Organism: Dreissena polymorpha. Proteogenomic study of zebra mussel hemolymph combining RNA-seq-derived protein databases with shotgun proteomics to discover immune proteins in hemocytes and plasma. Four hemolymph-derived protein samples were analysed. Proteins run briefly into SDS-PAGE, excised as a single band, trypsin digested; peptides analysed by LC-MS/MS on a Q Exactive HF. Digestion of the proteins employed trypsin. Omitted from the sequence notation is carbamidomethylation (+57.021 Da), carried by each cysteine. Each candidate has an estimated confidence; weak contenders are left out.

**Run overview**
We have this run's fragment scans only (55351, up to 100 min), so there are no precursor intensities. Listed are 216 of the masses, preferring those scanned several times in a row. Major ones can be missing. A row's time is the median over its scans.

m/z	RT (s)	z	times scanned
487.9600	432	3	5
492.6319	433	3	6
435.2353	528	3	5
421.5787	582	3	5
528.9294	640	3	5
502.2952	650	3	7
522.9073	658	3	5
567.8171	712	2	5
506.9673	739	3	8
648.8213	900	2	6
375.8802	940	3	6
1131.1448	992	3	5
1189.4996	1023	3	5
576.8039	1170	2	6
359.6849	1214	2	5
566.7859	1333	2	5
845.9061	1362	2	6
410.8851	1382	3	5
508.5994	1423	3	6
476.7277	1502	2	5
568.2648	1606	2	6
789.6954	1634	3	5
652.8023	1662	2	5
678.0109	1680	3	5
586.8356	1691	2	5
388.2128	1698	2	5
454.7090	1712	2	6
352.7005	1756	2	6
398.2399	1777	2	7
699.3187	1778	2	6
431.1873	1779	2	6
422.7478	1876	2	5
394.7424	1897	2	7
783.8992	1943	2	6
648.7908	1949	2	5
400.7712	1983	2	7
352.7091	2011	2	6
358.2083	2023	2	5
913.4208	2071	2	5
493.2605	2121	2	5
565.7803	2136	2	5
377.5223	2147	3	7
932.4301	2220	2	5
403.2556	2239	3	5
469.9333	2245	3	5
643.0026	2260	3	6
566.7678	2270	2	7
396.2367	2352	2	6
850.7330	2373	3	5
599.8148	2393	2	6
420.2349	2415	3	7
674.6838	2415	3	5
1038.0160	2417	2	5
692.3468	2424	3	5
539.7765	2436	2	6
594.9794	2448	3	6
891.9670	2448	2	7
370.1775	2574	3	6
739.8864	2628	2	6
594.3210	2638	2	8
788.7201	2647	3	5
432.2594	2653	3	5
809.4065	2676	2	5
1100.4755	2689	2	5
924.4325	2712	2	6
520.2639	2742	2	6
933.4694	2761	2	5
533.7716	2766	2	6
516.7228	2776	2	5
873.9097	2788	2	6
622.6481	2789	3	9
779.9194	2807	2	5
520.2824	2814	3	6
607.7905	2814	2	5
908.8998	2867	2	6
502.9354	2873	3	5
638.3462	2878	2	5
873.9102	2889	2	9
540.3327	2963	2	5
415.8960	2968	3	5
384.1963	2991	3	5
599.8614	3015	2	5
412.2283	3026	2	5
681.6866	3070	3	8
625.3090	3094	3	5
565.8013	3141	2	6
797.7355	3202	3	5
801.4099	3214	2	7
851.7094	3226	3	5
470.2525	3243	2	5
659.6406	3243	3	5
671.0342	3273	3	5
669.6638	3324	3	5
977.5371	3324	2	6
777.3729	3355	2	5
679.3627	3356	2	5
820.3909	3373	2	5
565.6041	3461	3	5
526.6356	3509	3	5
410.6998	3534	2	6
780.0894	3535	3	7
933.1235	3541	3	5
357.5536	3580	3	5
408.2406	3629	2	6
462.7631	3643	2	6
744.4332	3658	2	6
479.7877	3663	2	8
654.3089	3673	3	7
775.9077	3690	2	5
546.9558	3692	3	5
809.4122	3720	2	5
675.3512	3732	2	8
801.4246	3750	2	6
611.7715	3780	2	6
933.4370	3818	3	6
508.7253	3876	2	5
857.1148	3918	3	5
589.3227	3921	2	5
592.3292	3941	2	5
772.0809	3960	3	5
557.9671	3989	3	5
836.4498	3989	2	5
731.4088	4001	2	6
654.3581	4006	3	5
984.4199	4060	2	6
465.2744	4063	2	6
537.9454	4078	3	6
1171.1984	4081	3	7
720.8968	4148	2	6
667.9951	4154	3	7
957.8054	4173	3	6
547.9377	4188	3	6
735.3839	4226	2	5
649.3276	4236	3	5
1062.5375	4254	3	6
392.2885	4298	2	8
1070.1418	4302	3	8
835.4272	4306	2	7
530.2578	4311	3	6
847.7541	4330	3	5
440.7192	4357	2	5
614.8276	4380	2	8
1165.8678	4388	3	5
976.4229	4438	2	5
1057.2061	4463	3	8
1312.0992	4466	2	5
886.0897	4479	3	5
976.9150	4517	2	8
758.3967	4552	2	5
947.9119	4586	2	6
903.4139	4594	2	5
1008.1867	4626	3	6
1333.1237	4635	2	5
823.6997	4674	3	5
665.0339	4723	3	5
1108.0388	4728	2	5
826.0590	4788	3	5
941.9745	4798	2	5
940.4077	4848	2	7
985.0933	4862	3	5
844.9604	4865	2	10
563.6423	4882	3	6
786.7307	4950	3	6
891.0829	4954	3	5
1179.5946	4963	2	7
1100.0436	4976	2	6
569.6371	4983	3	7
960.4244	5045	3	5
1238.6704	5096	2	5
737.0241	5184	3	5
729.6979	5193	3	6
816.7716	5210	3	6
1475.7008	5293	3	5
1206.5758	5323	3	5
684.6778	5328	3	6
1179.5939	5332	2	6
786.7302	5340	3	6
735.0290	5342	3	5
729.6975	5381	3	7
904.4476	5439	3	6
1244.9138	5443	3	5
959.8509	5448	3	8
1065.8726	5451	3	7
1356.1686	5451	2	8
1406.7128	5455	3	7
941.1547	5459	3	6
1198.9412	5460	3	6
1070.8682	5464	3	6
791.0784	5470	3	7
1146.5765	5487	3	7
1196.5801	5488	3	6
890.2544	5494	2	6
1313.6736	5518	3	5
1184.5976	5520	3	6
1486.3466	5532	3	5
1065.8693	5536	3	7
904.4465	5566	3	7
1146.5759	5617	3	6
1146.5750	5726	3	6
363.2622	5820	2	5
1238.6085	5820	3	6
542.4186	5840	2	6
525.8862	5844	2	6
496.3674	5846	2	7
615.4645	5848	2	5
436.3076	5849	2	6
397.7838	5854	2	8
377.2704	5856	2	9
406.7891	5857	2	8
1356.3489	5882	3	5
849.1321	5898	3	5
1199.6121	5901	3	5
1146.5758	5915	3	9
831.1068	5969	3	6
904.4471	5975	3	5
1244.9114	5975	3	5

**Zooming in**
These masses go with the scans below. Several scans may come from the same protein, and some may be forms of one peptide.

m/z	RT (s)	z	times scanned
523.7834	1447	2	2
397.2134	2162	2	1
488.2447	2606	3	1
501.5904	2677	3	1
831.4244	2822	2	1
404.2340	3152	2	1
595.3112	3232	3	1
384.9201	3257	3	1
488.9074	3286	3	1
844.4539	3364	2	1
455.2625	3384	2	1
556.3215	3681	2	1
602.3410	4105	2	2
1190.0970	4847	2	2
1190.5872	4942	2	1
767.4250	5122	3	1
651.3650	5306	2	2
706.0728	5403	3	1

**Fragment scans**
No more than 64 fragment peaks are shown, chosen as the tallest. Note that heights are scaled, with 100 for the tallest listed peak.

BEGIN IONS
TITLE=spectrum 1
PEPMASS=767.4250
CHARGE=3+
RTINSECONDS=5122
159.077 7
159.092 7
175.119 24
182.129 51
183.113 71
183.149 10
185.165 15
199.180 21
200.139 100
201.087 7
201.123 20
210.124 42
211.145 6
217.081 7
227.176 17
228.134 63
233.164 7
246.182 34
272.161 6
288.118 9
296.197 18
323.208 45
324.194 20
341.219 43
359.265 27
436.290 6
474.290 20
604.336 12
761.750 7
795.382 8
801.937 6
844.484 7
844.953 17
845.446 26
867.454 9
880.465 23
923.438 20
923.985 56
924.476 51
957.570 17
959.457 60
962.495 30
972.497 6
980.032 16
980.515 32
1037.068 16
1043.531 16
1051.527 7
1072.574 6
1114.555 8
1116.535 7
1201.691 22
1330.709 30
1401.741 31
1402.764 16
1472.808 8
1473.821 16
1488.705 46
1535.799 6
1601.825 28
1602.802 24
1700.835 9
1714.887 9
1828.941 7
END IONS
Candidate sequences:
1. QVLISASEAAEMILRVDDIVK	99%
Protein: CCT-beta (DPMN_052626, A0A9D4CLM0)
Ions assigned:
159.077 SA internal
183.113 IS-H2O internal
199.180 LI-CO internal
200.139 a2
201.087 EA internal
201.123 IS internal
210.124 b2-H2O
217.081 SE internal
227.176 LI internal
228.134 b2
246.182 y2
272.161 ISA internal
288.118 ASE internal
323.208 b3-H2O
324.194 b3-NH3
341.219 b3
359.265 y3
436.290 b4-H2O
474.290 y4
761.750 prec-NH3 3+
844.484 y7
844.953 y15 2+
880.465 y16 2+
923.985 y17 2+
957.570 y8
962.495 b18-H2O 2+
980.515 y18 2+
1037.068 y19 2+
1201.691 y10
1472.808 y13
1601.825 y14
1828.941 y17-H2O

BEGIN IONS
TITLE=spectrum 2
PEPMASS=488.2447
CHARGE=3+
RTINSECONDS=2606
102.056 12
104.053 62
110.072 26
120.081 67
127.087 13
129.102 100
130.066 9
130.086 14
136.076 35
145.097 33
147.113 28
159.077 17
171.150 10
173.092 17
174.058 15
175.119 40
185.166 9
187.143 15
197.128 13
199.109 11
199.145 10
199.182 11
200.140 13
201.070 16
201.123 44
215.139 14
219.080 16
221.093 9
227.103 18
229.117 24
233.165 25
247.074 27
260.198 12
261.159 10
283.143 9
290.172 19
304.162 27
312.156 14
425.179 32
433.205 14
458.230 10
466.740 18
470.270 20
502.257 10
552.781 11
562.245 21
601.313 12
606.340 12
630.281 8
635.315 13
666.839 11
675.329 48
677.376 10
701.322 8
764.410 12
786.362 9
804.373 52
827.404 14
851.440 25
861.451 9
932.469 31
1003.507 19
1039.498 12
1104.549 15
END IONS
Candidate sequences:
1. IFYGMSSATAMKR	99%
Protein: GMP reductase (DPMN_171587, A0A9D4DZE6)
Ions assigned:
104.053 immonium M
120.081 immonium F
136.076 immonium Y
175.119 y1
233.165 a2
261.159 b2
606.340 y5
675.329 y12 2+
677.376 y6
764.410 y7
851.440 y8
1039.498 y10

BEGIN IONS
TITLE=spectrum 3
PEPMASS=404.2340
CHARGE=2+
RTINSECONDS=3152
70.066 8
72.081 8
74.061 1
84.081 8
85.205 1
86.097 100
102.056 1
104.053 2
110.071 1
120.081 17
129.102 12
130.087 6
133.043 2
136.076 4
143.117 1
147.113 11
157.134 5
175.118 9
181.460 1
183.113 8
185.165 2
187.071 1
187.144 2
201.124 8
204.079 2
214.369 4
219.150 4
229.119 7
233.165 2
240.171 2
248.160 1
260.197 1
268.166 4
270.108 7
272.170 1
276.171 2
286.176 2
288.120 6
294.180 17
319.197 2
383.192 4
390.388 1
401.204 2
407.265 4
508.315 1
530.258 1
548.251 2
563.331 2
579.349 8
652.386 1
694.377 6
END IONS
Candidate sequences:
1. LDATIFK	99%
Protein: Heat shock 70 kDa protein (DPMN_116257, A0A9D4KMT0)
Ions assigned:
74.061 immonium T
84.081 immonium K-NH3
86.097 immonium L/I
120.081 immonium F
129.102 y1-H2O
130.087 y1-NH3
147.113 y1
187.071 DA internal
201.124 a2
229.119 b2
268.166 ATI-H2O internal
270.108 DAT-H2O internal
276.171 y2-H2O
286.176 ATI internal
288.120 DAT internal
294.180 y2
383.192 b4-H2O
401.204 b4
407.265 y3
508.315 y4
579.349 y5
694.377 y6

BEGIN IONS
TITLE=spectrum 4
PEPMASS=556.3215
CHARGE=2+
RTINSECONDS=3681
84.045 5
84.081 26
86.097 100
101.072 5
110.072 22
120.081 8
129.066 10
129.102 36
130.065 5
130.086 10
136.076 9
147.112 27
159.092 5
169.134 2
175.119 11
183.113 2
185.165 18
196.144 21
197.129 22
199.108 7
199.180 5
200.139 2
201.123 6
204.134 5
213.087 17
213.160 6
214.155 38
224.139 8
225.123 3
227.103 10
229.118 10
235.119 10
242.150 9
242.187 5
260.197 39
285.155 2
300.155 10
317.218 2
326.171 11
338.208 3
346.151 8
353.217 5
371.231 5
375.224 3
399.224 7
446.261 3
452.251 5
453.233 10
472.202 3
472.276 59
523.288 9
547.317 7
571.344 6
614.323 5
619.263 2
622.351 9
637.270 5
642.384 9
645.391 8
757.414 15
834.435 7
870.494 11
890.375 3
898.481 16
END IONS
Candidate sequences:
1. QILDAVPDIK	99%
Protein: GMP reductase (DPMN_171587, A0A9D4DZE6)
Ions assigned:
84.045 immonium Q-NH3
84.081 immonium K-NH3
86.097 immonium L/I
101.072 a1
129.102 y1-H2O
130.086 y1-NH3
147.112 y1
169.134 VP-CO internal
197.129 VP internal
201.123 LD-CO internal
213.087 PD internal
214.155 a2
224.139 b2-H2O
225.123 b2-NH3
229.118 LD internal
242.150 b2
242.187 y2-H2O
260.197 y2
300.155 LDA internal
326.171 PDI internal
338.208 b3-NH3
375.224 y3
399.224 LDAV internal
452.251 b4-H2O
453.233 b4-NH3
472.276 y4
523.288 b5-H2O
547.317 prec-H2O 2+
571.344 y5
622.351 b6-H2O
642.384 y6
757.414 y7
834.435 b8-H2O
870.494 y8

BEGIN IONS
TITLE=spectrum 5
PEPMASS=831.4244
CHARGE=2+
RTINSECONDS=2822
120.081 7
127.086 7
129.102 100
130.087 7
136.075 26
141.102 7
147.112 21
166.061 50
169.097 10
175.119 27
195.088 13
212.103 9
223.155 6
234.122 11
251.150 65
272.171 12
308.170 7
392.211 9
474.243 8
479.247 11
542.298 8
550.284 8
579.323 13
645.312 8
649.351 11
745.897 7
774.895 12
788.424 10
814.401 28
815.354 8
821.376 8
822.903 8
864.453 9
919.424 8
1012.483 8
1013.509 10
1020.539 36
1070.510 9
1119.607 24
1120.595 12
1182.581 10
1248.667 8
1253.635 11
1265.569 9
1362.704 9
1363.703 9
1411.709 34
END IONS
Candidate sequences:
1. IHGTAGLTFDVASTGSK	90%
Protein: Heat shock 70 kDa protein (DPMN_116257, A0A9D4KMT0)
Ions assigned:
120.081 immonium F
129.102 y1-H2O
130.087 y1-NH3
147.112 y1
223.155 a2
251.150 b2
308.170 b3
392.211 y4
479.247 y5
550.284 y6
649.351 y7
774.895 y16 2+
822.903 prec-NH3 2+
1012.483 y10
1013.509 b10
1182.581 y12
1253.635 y13
1411.709 y15

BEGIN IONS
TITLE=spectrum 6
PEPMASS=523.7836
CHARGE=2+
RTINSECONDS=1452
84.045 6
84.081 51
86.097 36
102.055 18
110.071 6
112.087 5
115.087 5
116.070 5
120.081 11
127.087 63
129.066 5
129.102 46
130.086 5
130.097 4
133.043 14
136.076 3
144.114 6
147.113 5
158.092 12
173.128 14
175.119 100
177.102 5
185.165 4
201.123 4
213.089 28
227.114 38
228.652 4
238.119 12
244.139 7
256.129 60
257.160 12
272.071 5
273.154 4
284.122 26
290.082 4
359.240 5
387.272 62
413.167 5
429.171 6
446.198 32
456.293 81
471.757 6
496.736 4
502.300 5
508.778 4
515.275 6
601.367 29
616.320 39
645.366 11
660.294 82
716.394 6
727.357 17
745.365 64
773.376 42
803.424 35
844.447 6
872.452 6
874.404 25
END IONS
Candidate sequences:
1. SRSDVDLVR	99%
Protein: GMP reductase (DPMN_171587, A0A9D4DZE6)
Ions assigned:
86.097 immonium L/I
112.087 immonium R-NH3
158.092 y1-NH3
175.119 y1
227.114 b2-NH3
244.139 b2
257.160 y2-NH3
387.272 y3
429.171 b4-NH3
446.198 b4
471.757 y8-NH3 2+
502.300 y4
515.275 prec-NH3 2+
601.367 y5
660.294 b6
716.394 y6
773.376 b7
803.424 y7
844.447 a8
872.452 b8

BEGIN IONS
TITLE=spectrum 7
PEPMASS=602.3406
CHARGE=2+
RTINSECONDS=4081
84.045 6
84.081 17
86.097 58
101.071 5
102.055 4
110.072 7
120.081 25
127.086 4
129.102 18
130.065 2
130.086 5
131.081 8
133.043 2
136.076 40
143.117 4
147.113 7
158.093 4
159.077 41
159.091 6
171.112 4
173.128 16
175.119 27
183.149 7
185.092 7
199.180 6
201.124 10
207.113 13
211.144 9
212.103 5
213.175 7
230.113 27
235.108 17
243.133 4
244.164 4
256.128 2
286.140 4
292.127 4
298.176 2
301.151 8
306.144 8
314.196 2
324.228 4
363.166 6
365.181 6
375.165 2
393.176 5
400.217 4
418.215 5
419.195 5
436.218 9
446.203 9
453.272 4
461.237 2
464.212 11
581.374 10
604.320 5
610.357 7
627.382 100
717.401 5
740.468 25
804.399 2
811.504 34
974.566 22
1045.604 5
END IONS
Candidate sequences:
1. TGAYAIPILER	99%
Protein: RNA helicase (DPMN_150876, A0A9D4J6E5)
Ions assigned:
84.045 immonium E-H2O
86.097 immonium L/I
102.055 immonium E
131.081 a2
136.076 immonium Y
158.093 y1-NH3
159.077 b2
175.119 y1
183.149 IP-CO internal
207.113 AY-CO internal
211.144 IP internal
212.103 b3-H2O
230.113 b3
235.108 AY internal
243.133 LE internal
292.127 GAY internal
306.144 AYA internal
314.196 y5 2+
324.228 IPI internal
363.166 GAYA internal
365.181 a4
375.165 b4-H2O
393.176 b4
400.217 y3-NH3
436.218 a5
446.203 b5-H2O
453.272 PILE internal
464.212 b5
610.357 y5-NH3
627.382 y5
740.468 y6
811.504 y7
974.566 y8
1045.604 y9

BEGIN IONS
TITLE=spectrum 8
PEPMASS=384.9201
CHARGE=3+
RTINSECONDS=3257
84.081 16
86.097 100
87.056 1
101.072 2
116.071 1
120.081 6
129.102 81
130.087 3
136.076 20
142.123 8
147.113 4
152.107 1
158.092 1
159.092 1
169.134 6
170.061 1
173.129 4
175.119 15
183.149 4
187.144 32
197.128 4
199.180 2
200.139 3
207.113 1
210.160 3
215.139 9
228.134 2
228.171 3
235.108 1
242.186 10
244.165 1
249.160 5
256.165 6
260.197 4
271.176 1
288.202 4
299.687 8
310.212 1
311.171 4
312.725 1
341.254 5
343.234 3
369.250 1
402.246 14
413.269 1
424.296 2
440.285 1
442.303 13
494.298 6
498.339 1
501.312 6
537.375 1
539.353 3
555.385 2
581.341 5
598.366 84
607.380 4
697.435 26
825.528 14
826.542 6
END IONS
Candidate sequences:
1. ITLKVPVNLR	99%
Protein: Heat shock 70 kDa protein (DPMN_116257, A0A9D4KMT0)
Ions assigned:
84.081 immonium K-NH3
86.097 immonium L/I
87.056 immonium N
158.092 y1-NH3
175.119 y1
187.144 a2
197.128 b2-H2O
200.139 NL-CO internal
215.139 b2
228.134 NL internal
228.171 KV internal
242.186 LK internal
271.176 y2-NH3
288.202 y2
299.687 y5 2+
310.212 b3-H2O
311.171 PVN internal
341.254 LKV internal
343.234 TLK internal
402.246 y3
413.269 y7 2+
442.303 TLKV internal
501.312 y4
537.375 b5-H2O
555.385 b5
581.341 y5-NH3
598.366 y5
697.435 y6
825.528 y7

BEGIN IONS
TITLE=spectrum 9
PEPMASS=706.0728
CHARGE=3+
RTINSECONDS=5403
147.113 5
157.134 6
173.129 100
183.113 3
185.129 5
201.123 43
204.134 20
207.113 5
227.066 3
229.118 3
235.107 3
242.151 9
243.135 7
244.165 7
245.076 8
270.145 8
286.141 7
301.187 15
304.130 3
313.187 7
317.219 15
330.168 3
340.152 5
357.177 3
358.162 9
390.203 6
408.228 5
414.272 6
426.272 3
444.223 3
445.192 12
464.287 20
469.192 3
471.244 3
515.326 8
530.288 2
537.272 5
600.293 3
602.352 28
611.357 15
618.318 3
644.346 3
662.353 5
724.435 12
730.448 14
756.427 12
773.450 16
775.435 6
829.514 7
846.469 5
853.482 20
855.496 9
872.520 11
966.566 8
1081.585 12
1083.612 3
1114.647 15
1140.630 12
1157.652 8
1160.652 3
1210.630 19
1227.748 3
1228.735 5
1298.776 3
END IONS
Candidate sequences:
1. LSSFVGAIAIGDLVK[+43.0058]STLGPK	90%
Protein: CCT-beta (DPMN_052626, A0A9D4CLM0)
Ions assigned:
147.113 y1
157.134 AI-CO internal
173.129 a2
183.113 b2-H2O
185.129 AI internal
201.123 b2
207.113 SF-CO internal
229.118 DL internal
235.107 SF internal
242.151 GAI internal
244.165 y2
270.145 b3-H2O
286.141 IGD internal
301.187 y3
313.187 GAIA internal
357.177 AIGD internal
414.272 y4
602.352 y6
644.346 b7-H2O
662.353 b7
756.427 y7-NH3
773.450 y7
775.435 b8
846.469 b9
855.496 y8-NH3
872.520 y8
1083.612 y10-NH3
1140.630 y11-NH3
1157.652 y11

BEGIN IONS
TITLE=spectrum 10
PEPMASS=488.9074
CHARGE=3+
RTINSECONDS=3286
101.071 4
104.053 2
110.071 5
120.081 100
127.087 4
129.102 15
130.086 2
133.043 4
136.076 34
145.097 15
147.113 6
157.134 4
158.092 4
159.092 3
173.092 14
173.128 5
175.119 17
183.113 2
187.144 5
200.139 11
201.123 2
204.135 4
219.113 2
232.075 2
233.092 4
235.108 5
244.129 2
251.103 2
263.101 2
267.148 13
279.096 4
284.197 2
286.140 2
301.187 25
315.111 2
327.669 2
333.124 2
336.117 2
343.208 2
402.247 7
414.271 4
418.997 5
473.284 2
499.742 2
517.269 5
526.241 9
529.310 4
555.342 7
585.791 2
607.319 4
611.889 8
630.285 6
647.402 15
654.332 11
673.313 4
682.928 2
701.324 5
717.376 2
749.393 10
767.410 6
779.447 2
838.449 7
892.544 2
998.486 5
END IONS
Candidate sequences:
1. FFATCALHDLNR	99%
Protein: 2-aminomuconic semialdehyde dehydrogenase (DPMN_005712, A0A9D4MT96)
Ions assigned:
110.071 immonium H
120.081 immonium F
133.043 immonium C(cam)
145.097 AT-CO internal
158.092 y1-NH3
173.092 AT internal
175.119 y1
219.113 FA internal
232.075 CA internal
267.148 a2
315.111 ATC-H2O internal
327.669 y5 2+
333.124 ATC internal
402.247 y3
499.742 y8 2+
517.269 y4
585.791 y10 2+
654.332 y5
749.393 y6-H2O
767.410 y6
838.449 y7
998.486 y8

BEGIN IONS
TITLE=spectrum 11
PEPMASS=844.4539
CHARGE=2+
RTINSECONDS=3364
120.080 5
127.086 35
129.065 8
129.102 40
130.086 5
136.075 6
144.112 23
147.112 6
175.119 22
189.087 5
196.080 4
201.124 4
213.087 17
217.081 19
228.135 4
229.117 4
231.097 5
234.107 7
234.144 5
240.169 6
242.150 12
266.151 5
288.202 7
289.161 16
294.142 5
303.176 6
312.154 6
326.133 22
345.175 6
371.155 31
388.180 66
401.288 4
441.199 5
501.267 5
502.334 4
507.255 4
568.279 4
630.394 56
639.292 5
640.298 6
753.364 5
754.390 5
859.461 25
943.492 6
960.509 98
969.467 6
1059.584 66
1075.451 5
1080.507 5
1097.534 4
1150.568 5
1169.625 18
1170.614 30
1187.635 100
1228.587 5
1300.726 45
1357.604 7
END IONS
Candidate sequences:
1. SEK[+43.0058]IQVTNDGATILR	90%
Protein: CCT-beta (DPMN_052626, A0A9D4CLM0)
Ions assigned:
129.065 GA internal
175.119 y1
189.087 a2
201.124 VT internal
217.081 b2
228.135 QV internal
242.150 IQ internal
288.202 y2
371.155 b3-NH3
388.180 b3
401.288 y3
501.267 b4
502.334 y4
630.394 y6
859.461 y8
943.492 b8
960.509 y9
1059.584 y10
1097.534 b10-H2O
1169.625 y11-H2O
1170.614 y11-NH3
1187.635 y11
1300.726 y12

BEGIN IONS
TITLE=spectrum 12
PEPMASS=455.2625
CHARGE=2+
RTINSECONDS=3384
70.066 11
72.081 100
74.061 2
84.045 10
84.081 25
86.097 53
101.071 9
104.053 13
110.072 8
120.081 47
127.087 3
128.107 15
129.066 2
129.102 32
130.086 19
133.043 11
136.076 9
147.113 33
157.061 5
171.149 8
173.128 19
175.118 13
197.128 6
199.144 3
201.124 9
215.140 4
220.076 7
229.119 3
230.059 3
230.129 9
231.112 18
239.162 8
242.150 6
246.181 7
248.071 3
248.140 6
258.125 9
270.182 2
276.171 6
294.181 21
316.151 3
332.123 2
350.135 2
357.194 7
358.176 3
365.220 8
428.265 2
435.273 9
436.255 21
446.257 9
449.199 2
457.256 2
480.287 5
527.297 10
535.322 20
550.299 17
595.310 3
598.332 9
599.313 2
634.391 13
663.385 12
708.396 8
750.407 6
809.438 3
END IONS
Candidate sequences:
1. QFVVAAFK	99%
Protein: GDP-mannose 4,6-dehydratase (DPMN_070452, A0A9D3Z673)
Ions assigned:
72.081 immonium V
84.045 immonium Q-NH3
84.081 immonium K-NH3
101.071 a1
120.081 immonium F
129.102 y1-H2O
130.086 y1-NH3
147.113 y1
171.149 VV-CO internal
199.144 VV internal
242.150 VAA internal
248.140 a2
258.125 b2-H2O
270.182 VVA internal
276.171 y2-H2O
294.181 y2
357.194 b3-H2O
358.176 b3-NH3
365.220 y3
436.255 y4
446.257 prec-H2O 2+
527.297 b5-H2O
535.322 y5
598.332 b6-H2O
599.313 b6-NH3
634.391 y6

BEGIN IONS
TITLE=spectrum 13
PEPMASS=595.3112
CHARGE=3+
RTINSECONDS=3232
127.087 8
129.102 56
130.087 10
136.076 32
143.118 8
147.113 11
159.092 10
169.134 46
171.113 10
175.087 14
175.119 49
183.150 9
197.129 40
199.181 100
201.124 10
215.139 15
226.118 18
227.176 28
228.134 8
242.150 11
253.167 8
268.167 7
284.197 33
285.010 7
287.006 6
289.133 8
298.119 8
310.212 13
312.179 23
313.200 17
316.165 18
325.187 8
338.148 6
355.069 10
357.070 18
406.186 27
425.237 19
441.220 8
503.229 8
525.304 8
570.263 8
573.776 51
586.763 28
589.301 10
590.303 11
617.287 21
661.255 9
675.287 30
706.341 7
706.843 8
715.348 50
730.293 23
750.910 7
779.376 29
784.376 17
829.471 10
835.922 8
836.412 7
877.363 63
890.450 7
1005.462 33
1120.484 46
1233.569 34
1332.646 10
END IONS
Candidate sequences:
1. IIGAPVLDKFCEEHR	99%
Protein: Heat shock 70 kDa protein (DPMN_116257, A0A9D4KMT0)
Ions assigned:
143.118 IG-CO internal
169.134 PV-CO internal
171.113 IG internal
175.119 y1
197.129 PV internal
199.181 a2
226.118 GAP internal
227.176 b2
242.150 IGA internal
268.167 APV internal
284.197 b3
310.212 PVL internal
312.179 y2
325.187 GAPV internal
425.237 PVLD internal
441.220 y3
503.229 y7 2+
570.263 y4
589.301 prec-H2O 3+
617.287 y9 2+
706.341 y11-H2O 2+
706.843 y11-NH3 2+
715.348 y11 2+
730.293 y5
779.376 y13 2+
835.922 y14 2+
877.363 y6
1005.462 y7
1120.484 y8
1233.569 y9
1332.646 y10

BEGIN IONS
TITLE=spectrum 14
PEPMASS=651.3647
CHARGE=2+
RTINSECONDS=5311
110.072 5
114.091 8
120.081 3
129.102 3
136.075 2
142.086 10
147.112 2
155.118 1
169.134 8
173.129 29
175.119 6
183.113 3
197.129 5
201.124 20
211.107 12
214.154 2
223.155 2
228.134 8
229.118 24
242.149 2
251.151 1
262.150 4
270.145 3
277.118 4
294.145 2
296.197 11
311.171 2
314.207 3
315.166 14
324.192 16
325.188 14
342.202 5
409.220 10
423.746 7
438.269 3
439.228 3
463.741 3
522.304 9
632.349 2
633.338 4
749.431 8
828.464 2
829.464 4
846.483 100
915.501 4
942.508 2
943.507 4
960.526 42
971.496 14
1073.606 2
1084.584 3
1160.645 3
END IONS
Candidate sequences:
1. [+42.0106]-VSLNPVQIFSR	99%
Protein: CCT-beta (DPMN_052626, A0A9D4CLM0)
Ions assigned:
114.091 a1
120.081 immonium F
142.086 b1
169.134 PV-CO internal
175.119 y1
197.129 PV internal
201.124 a2
211.107 b2-H2O
214.154 QI-CO internal
228.134 LN internal
229.118 b2
242.149 QI internal
262.150 y2
311.171 NPV internal
314.207 a3
315.166 SLN internal
324.192 b3-H2O
325.188 LNP internal
342.202 b3
409.220 y3
423.746 y7 2+
438.269 PVQI internal
439.228 NPVQ internal
522.304 y4
632.349 y5-H2O
633.338 y5-NH3
749.431 y6
829.464 y7-NH3
846.483 y7
942.508 y8-H2O
943.507 y8-NH3
960.526 y8
1073.606 y9
1160.645 y10

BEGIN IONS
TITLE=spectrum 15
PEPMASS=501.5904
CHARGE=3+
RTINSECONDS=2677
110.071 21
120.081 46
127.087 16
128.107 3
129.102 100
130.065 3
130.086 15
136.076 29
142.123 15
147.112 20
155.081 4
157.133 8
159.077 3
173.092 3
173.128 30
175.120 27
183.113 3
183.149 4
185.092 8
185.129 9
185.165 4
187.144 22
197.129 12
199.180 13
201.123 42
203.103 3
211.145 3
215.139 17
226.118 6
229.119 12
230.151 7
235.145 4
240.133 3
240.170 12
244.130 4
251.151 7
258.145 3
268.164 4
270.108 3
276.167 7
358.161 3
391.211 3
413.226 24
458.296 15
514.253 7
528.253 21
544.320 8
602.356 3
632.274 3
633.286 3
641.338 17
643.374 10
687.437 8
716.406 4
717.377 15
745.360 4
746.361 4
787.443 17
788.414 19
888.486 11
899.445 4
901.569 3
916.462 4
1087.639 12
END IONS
Candidate sequences:
1. TKDLEQFLDHTR	99%
Protein: Uncharacterized protein (DPMN_118002, A0A9D4JL97)
Ions assigned:
110.071 immonium H
120.081 immonium F
173.092 b3 2+
175.120 y1
230.151 b2
276.167 y2
358.161 DLE internal
413.226 y3
514.253 y8-H2O 2+
528.253 y4
641.338 y5
788.414 y6
899.445 y7-NH3
916.462 y7

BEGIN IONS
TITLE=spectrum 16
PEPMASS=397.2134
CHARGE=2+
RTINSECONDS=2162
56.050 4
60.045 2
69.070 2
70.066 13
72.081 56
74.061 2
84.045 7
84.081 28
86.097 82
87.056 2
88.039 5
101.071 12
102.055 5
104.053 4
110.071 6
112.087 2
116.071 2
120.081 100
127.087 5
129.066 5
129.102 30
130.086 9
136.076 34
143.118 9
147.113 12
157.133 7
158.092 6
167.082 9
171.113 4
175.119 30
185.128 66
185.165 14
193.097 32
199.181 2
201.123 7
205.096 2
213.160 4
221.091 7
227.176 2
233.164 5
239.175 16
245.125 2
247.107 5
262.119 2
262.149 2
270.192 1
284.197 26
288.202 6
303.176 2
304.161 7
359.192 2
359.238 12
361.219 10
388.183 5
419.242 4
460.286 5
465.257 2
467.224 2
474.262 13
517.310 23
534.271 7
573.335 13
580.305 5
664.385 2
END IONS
Candidate sequences:
1. GYVDIAR	60%
Protein: 2-aminomuconic semialdehyde dehydrogenase (DPMN_005712, A0A9D4MT96), if the peptide is right
Ions assigned:
72.081 immonium V
86.097 immonium L/I
88.039 immonium D
112.087 immonium R-NH3
136.076 immonium Y
158.092 y1-NH3
175.119 y1
193.097 a2
221.091 b2
359.238 y3
474.262 y4
573.335 y5

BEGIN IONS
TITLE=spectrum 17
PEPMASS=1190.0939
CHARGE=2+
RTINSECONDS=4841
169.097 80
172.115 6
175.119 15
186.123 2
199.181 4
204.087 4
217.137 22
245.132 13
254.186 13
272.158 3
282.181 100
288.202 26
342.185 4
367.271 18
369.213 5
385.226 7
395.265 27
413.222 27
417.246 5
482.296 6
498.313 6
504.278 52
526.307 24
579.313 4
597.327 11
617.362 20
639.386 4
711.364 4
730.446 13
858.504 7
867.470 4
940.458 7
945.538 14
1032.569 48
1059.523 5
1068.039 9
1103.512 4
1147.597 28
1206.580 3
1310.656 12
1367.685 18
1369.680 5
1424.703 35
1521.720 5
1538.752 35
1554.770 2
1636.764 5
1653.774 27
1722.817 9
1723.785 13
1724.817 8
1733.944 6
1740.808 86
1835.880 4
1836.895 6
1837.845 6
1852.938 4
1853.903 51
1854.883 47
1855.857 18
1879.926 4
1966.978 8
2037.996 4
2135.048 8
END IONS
Candidate sequences:
1. MIPAIISDNGGYDSSQLISELR	99%
Protein: CCT-beta (DPMN_052626, A0A9D4CLM0)
Ions assigned:
169.097 PA internal
175.119 y1
217.137 a2
245.132 b2
282.181 IPA internal
288.202 y2
342.185 b3
385.226 a4
395.265 IPAI internal
413.222 b4
417.246 y3
482.296 PAIIS internal
498.313 a5
504.278 y4
526.307 b5
597.327 PAIISD internal
617.362 y5
639.386 b6
730.446 y6
858.504 y7
945.538 y8
1032.569 y9
1059.523 y20-NH3 2+
1068.039 y20 2+
1147.597 y10
1310.656 y11
1367.685 y12
1424.703 y13
1521.720 y14-NH3
1538.752 y14
1653.774 y15
1723.785 y16-NH3
1740.808 y16
1835.880 y17-H2O
1836.895 y17-H2O M+1
1853.903 y17
1966.978 y18
2037.996 y19
2135.048 y20

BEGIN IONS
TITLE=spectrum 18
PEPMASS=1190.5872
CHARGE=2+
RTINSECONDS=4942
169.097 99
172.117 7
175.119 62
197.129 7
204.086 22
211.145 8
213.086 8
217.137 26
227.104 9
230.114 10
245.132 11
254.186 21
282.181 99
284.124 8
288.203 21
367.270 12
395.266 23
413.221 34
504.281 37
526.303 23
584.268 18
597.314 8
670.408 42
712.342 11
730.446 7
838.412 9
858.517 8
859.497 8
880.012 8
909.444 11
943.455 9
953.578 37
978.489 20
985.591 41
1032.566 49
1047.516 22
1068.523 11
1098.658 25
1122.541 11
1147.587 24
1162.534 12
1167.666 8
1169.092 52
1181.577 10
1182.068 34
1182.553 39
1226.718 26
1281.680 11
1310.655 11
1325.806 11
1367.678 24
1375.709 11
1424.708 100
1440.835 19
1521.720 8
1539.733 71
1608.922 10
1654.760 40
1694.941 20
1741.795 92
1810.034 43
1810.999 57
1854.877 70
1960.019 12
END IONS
Compared with scan 17, this peptide measures about 0.99 Da heavier. Shared peaks include scan 17's y4, y6, y7, y9, y10, y11, y12 and y13. Moved by the same mass, divided by the ion's charge: that scan's y14 to 1539.733, y15 to 1654.760, y16 to 1741.795, y17 to 1854.877, y20 2+ to 1068.523.
Candidate sequences:
1. MIPAIISDN[+0.9840]GGYDSSQLISELR	99%
Protein: CCT-beta (DPMN_052626, A0A9D4CLM0)
Ions assigned:
169.097 PA internal
175.119 y1
211.145 IP internal
217.137 a2
245.132 b2
282.181 IPA internal
288.203 y2
395.266 IPAI internal
413.221 b4
504.281 y4
526.303 b5
730.446 y6
858.517 y7
1032.566 y9
1068.523 y20 2+
1147.587 y10
1181.577 prec-H2O 2+
1182.068 prec-NH3 2+
1310.655 y11
1367.678 y12
1424.708 y13
1521.720 y14-H2O
1539.733 y14
1654.760 y15
1741.795 y16
1854.877 y17

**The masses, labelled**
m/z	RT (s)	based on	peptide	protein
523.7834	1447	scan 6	SRSDVDLVR	GMP reductase (A0A9D4DZE6)
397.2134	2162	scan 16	GYVDIAR (uncertain)	2-aminomuconic semialdehyde dehydrogenase (A0A9D4MT96), if the peptide is right
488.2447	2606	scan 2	IFYGMSSATAMKR	GMP reductase (A0A9D4DZE6)
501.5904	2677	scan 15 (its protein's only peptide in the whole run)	TKDLEQFLDHTR	Uncharacterized protein (A0A9D4JL97) (rests on one peptide)
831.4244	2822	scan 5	IHGTAGLTFDVASTGSK	Heat shock 70 kDa protein (A0A9D4KMT0)
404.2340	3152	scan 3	LDATIFK	Heat shock 70 kDa protein (A0A9D4KMT0)
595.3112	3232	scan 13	IIGAPVLDKFCEEHR	Heat shock 70 kDa protein (A0A9D4KMT0)
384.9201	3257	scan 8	ITLKVPVNLR	Heat shock 70 kDa protein (A0A9D4KMT0)
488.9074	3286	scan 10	FFATCALHDLNR	2-aminomuconic semialdehyde dehydrogenase (A0A9D4MT96)
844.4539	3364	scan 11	SEK[+43.0058]IQVTNDGATILR	CCT-beta (A0A9D4CLM0)
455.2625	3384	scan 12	QFVVAAFK	GDP-mannose 4,6-dehydratase (A0A9D3Z673)
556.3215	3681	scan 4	QILDAVPDIK	GMP reductase (A0A9D4DZE6)
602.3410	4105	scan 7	TGAYAIPILER	RNA helicase (A0A9D4J6E5)
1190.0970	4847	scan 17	MIPAIISDNGGYDSSQLISELR	CCT-beta (A0A9D4CLM0)
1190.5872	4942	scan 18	MIPAIISDN[+0.9840]GGYDSSQLISELR	CCT-beta (A0A9D4CLM0)
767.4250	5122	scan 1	QVLISASEAAEMILRVDDIVK	CCT-beta (A0A9D4CLM0)
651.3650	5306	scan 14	[+42.0106]-VSLNPVQIFSR	CCT-beta (A0A9D4CLM0)
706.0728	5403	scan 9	LSSFVGAIAIGDLVK[+43.0058]STLGPK	CCT-beta (A0A9D4CLM0)

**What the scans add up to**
- Scans 1, 9, 11, 14, 17 and 18: 5 peptides of CCT-beta (DPMN_052626, A0A9D4CLM0). These scans cover residues 2-12, 24-44, 56-70, 370-391 and 427-447 of its 460 residues.
- Scans 2, 4 and 6: 3 peptides of GMP reductase (DPMN_171587, A0A9D4DZE6). These scans cover residues 26-34, 115-124 and 265-277 of its 351 residues.
- Scans 3, 5, 8 and 13: 4 peptides of Heat shock 70 kDa protein (DPMN_116257, A0A9D4KMT0). These scans cover residues 212-228, 279-293, 318-327 and 360-366 of its 584 residues.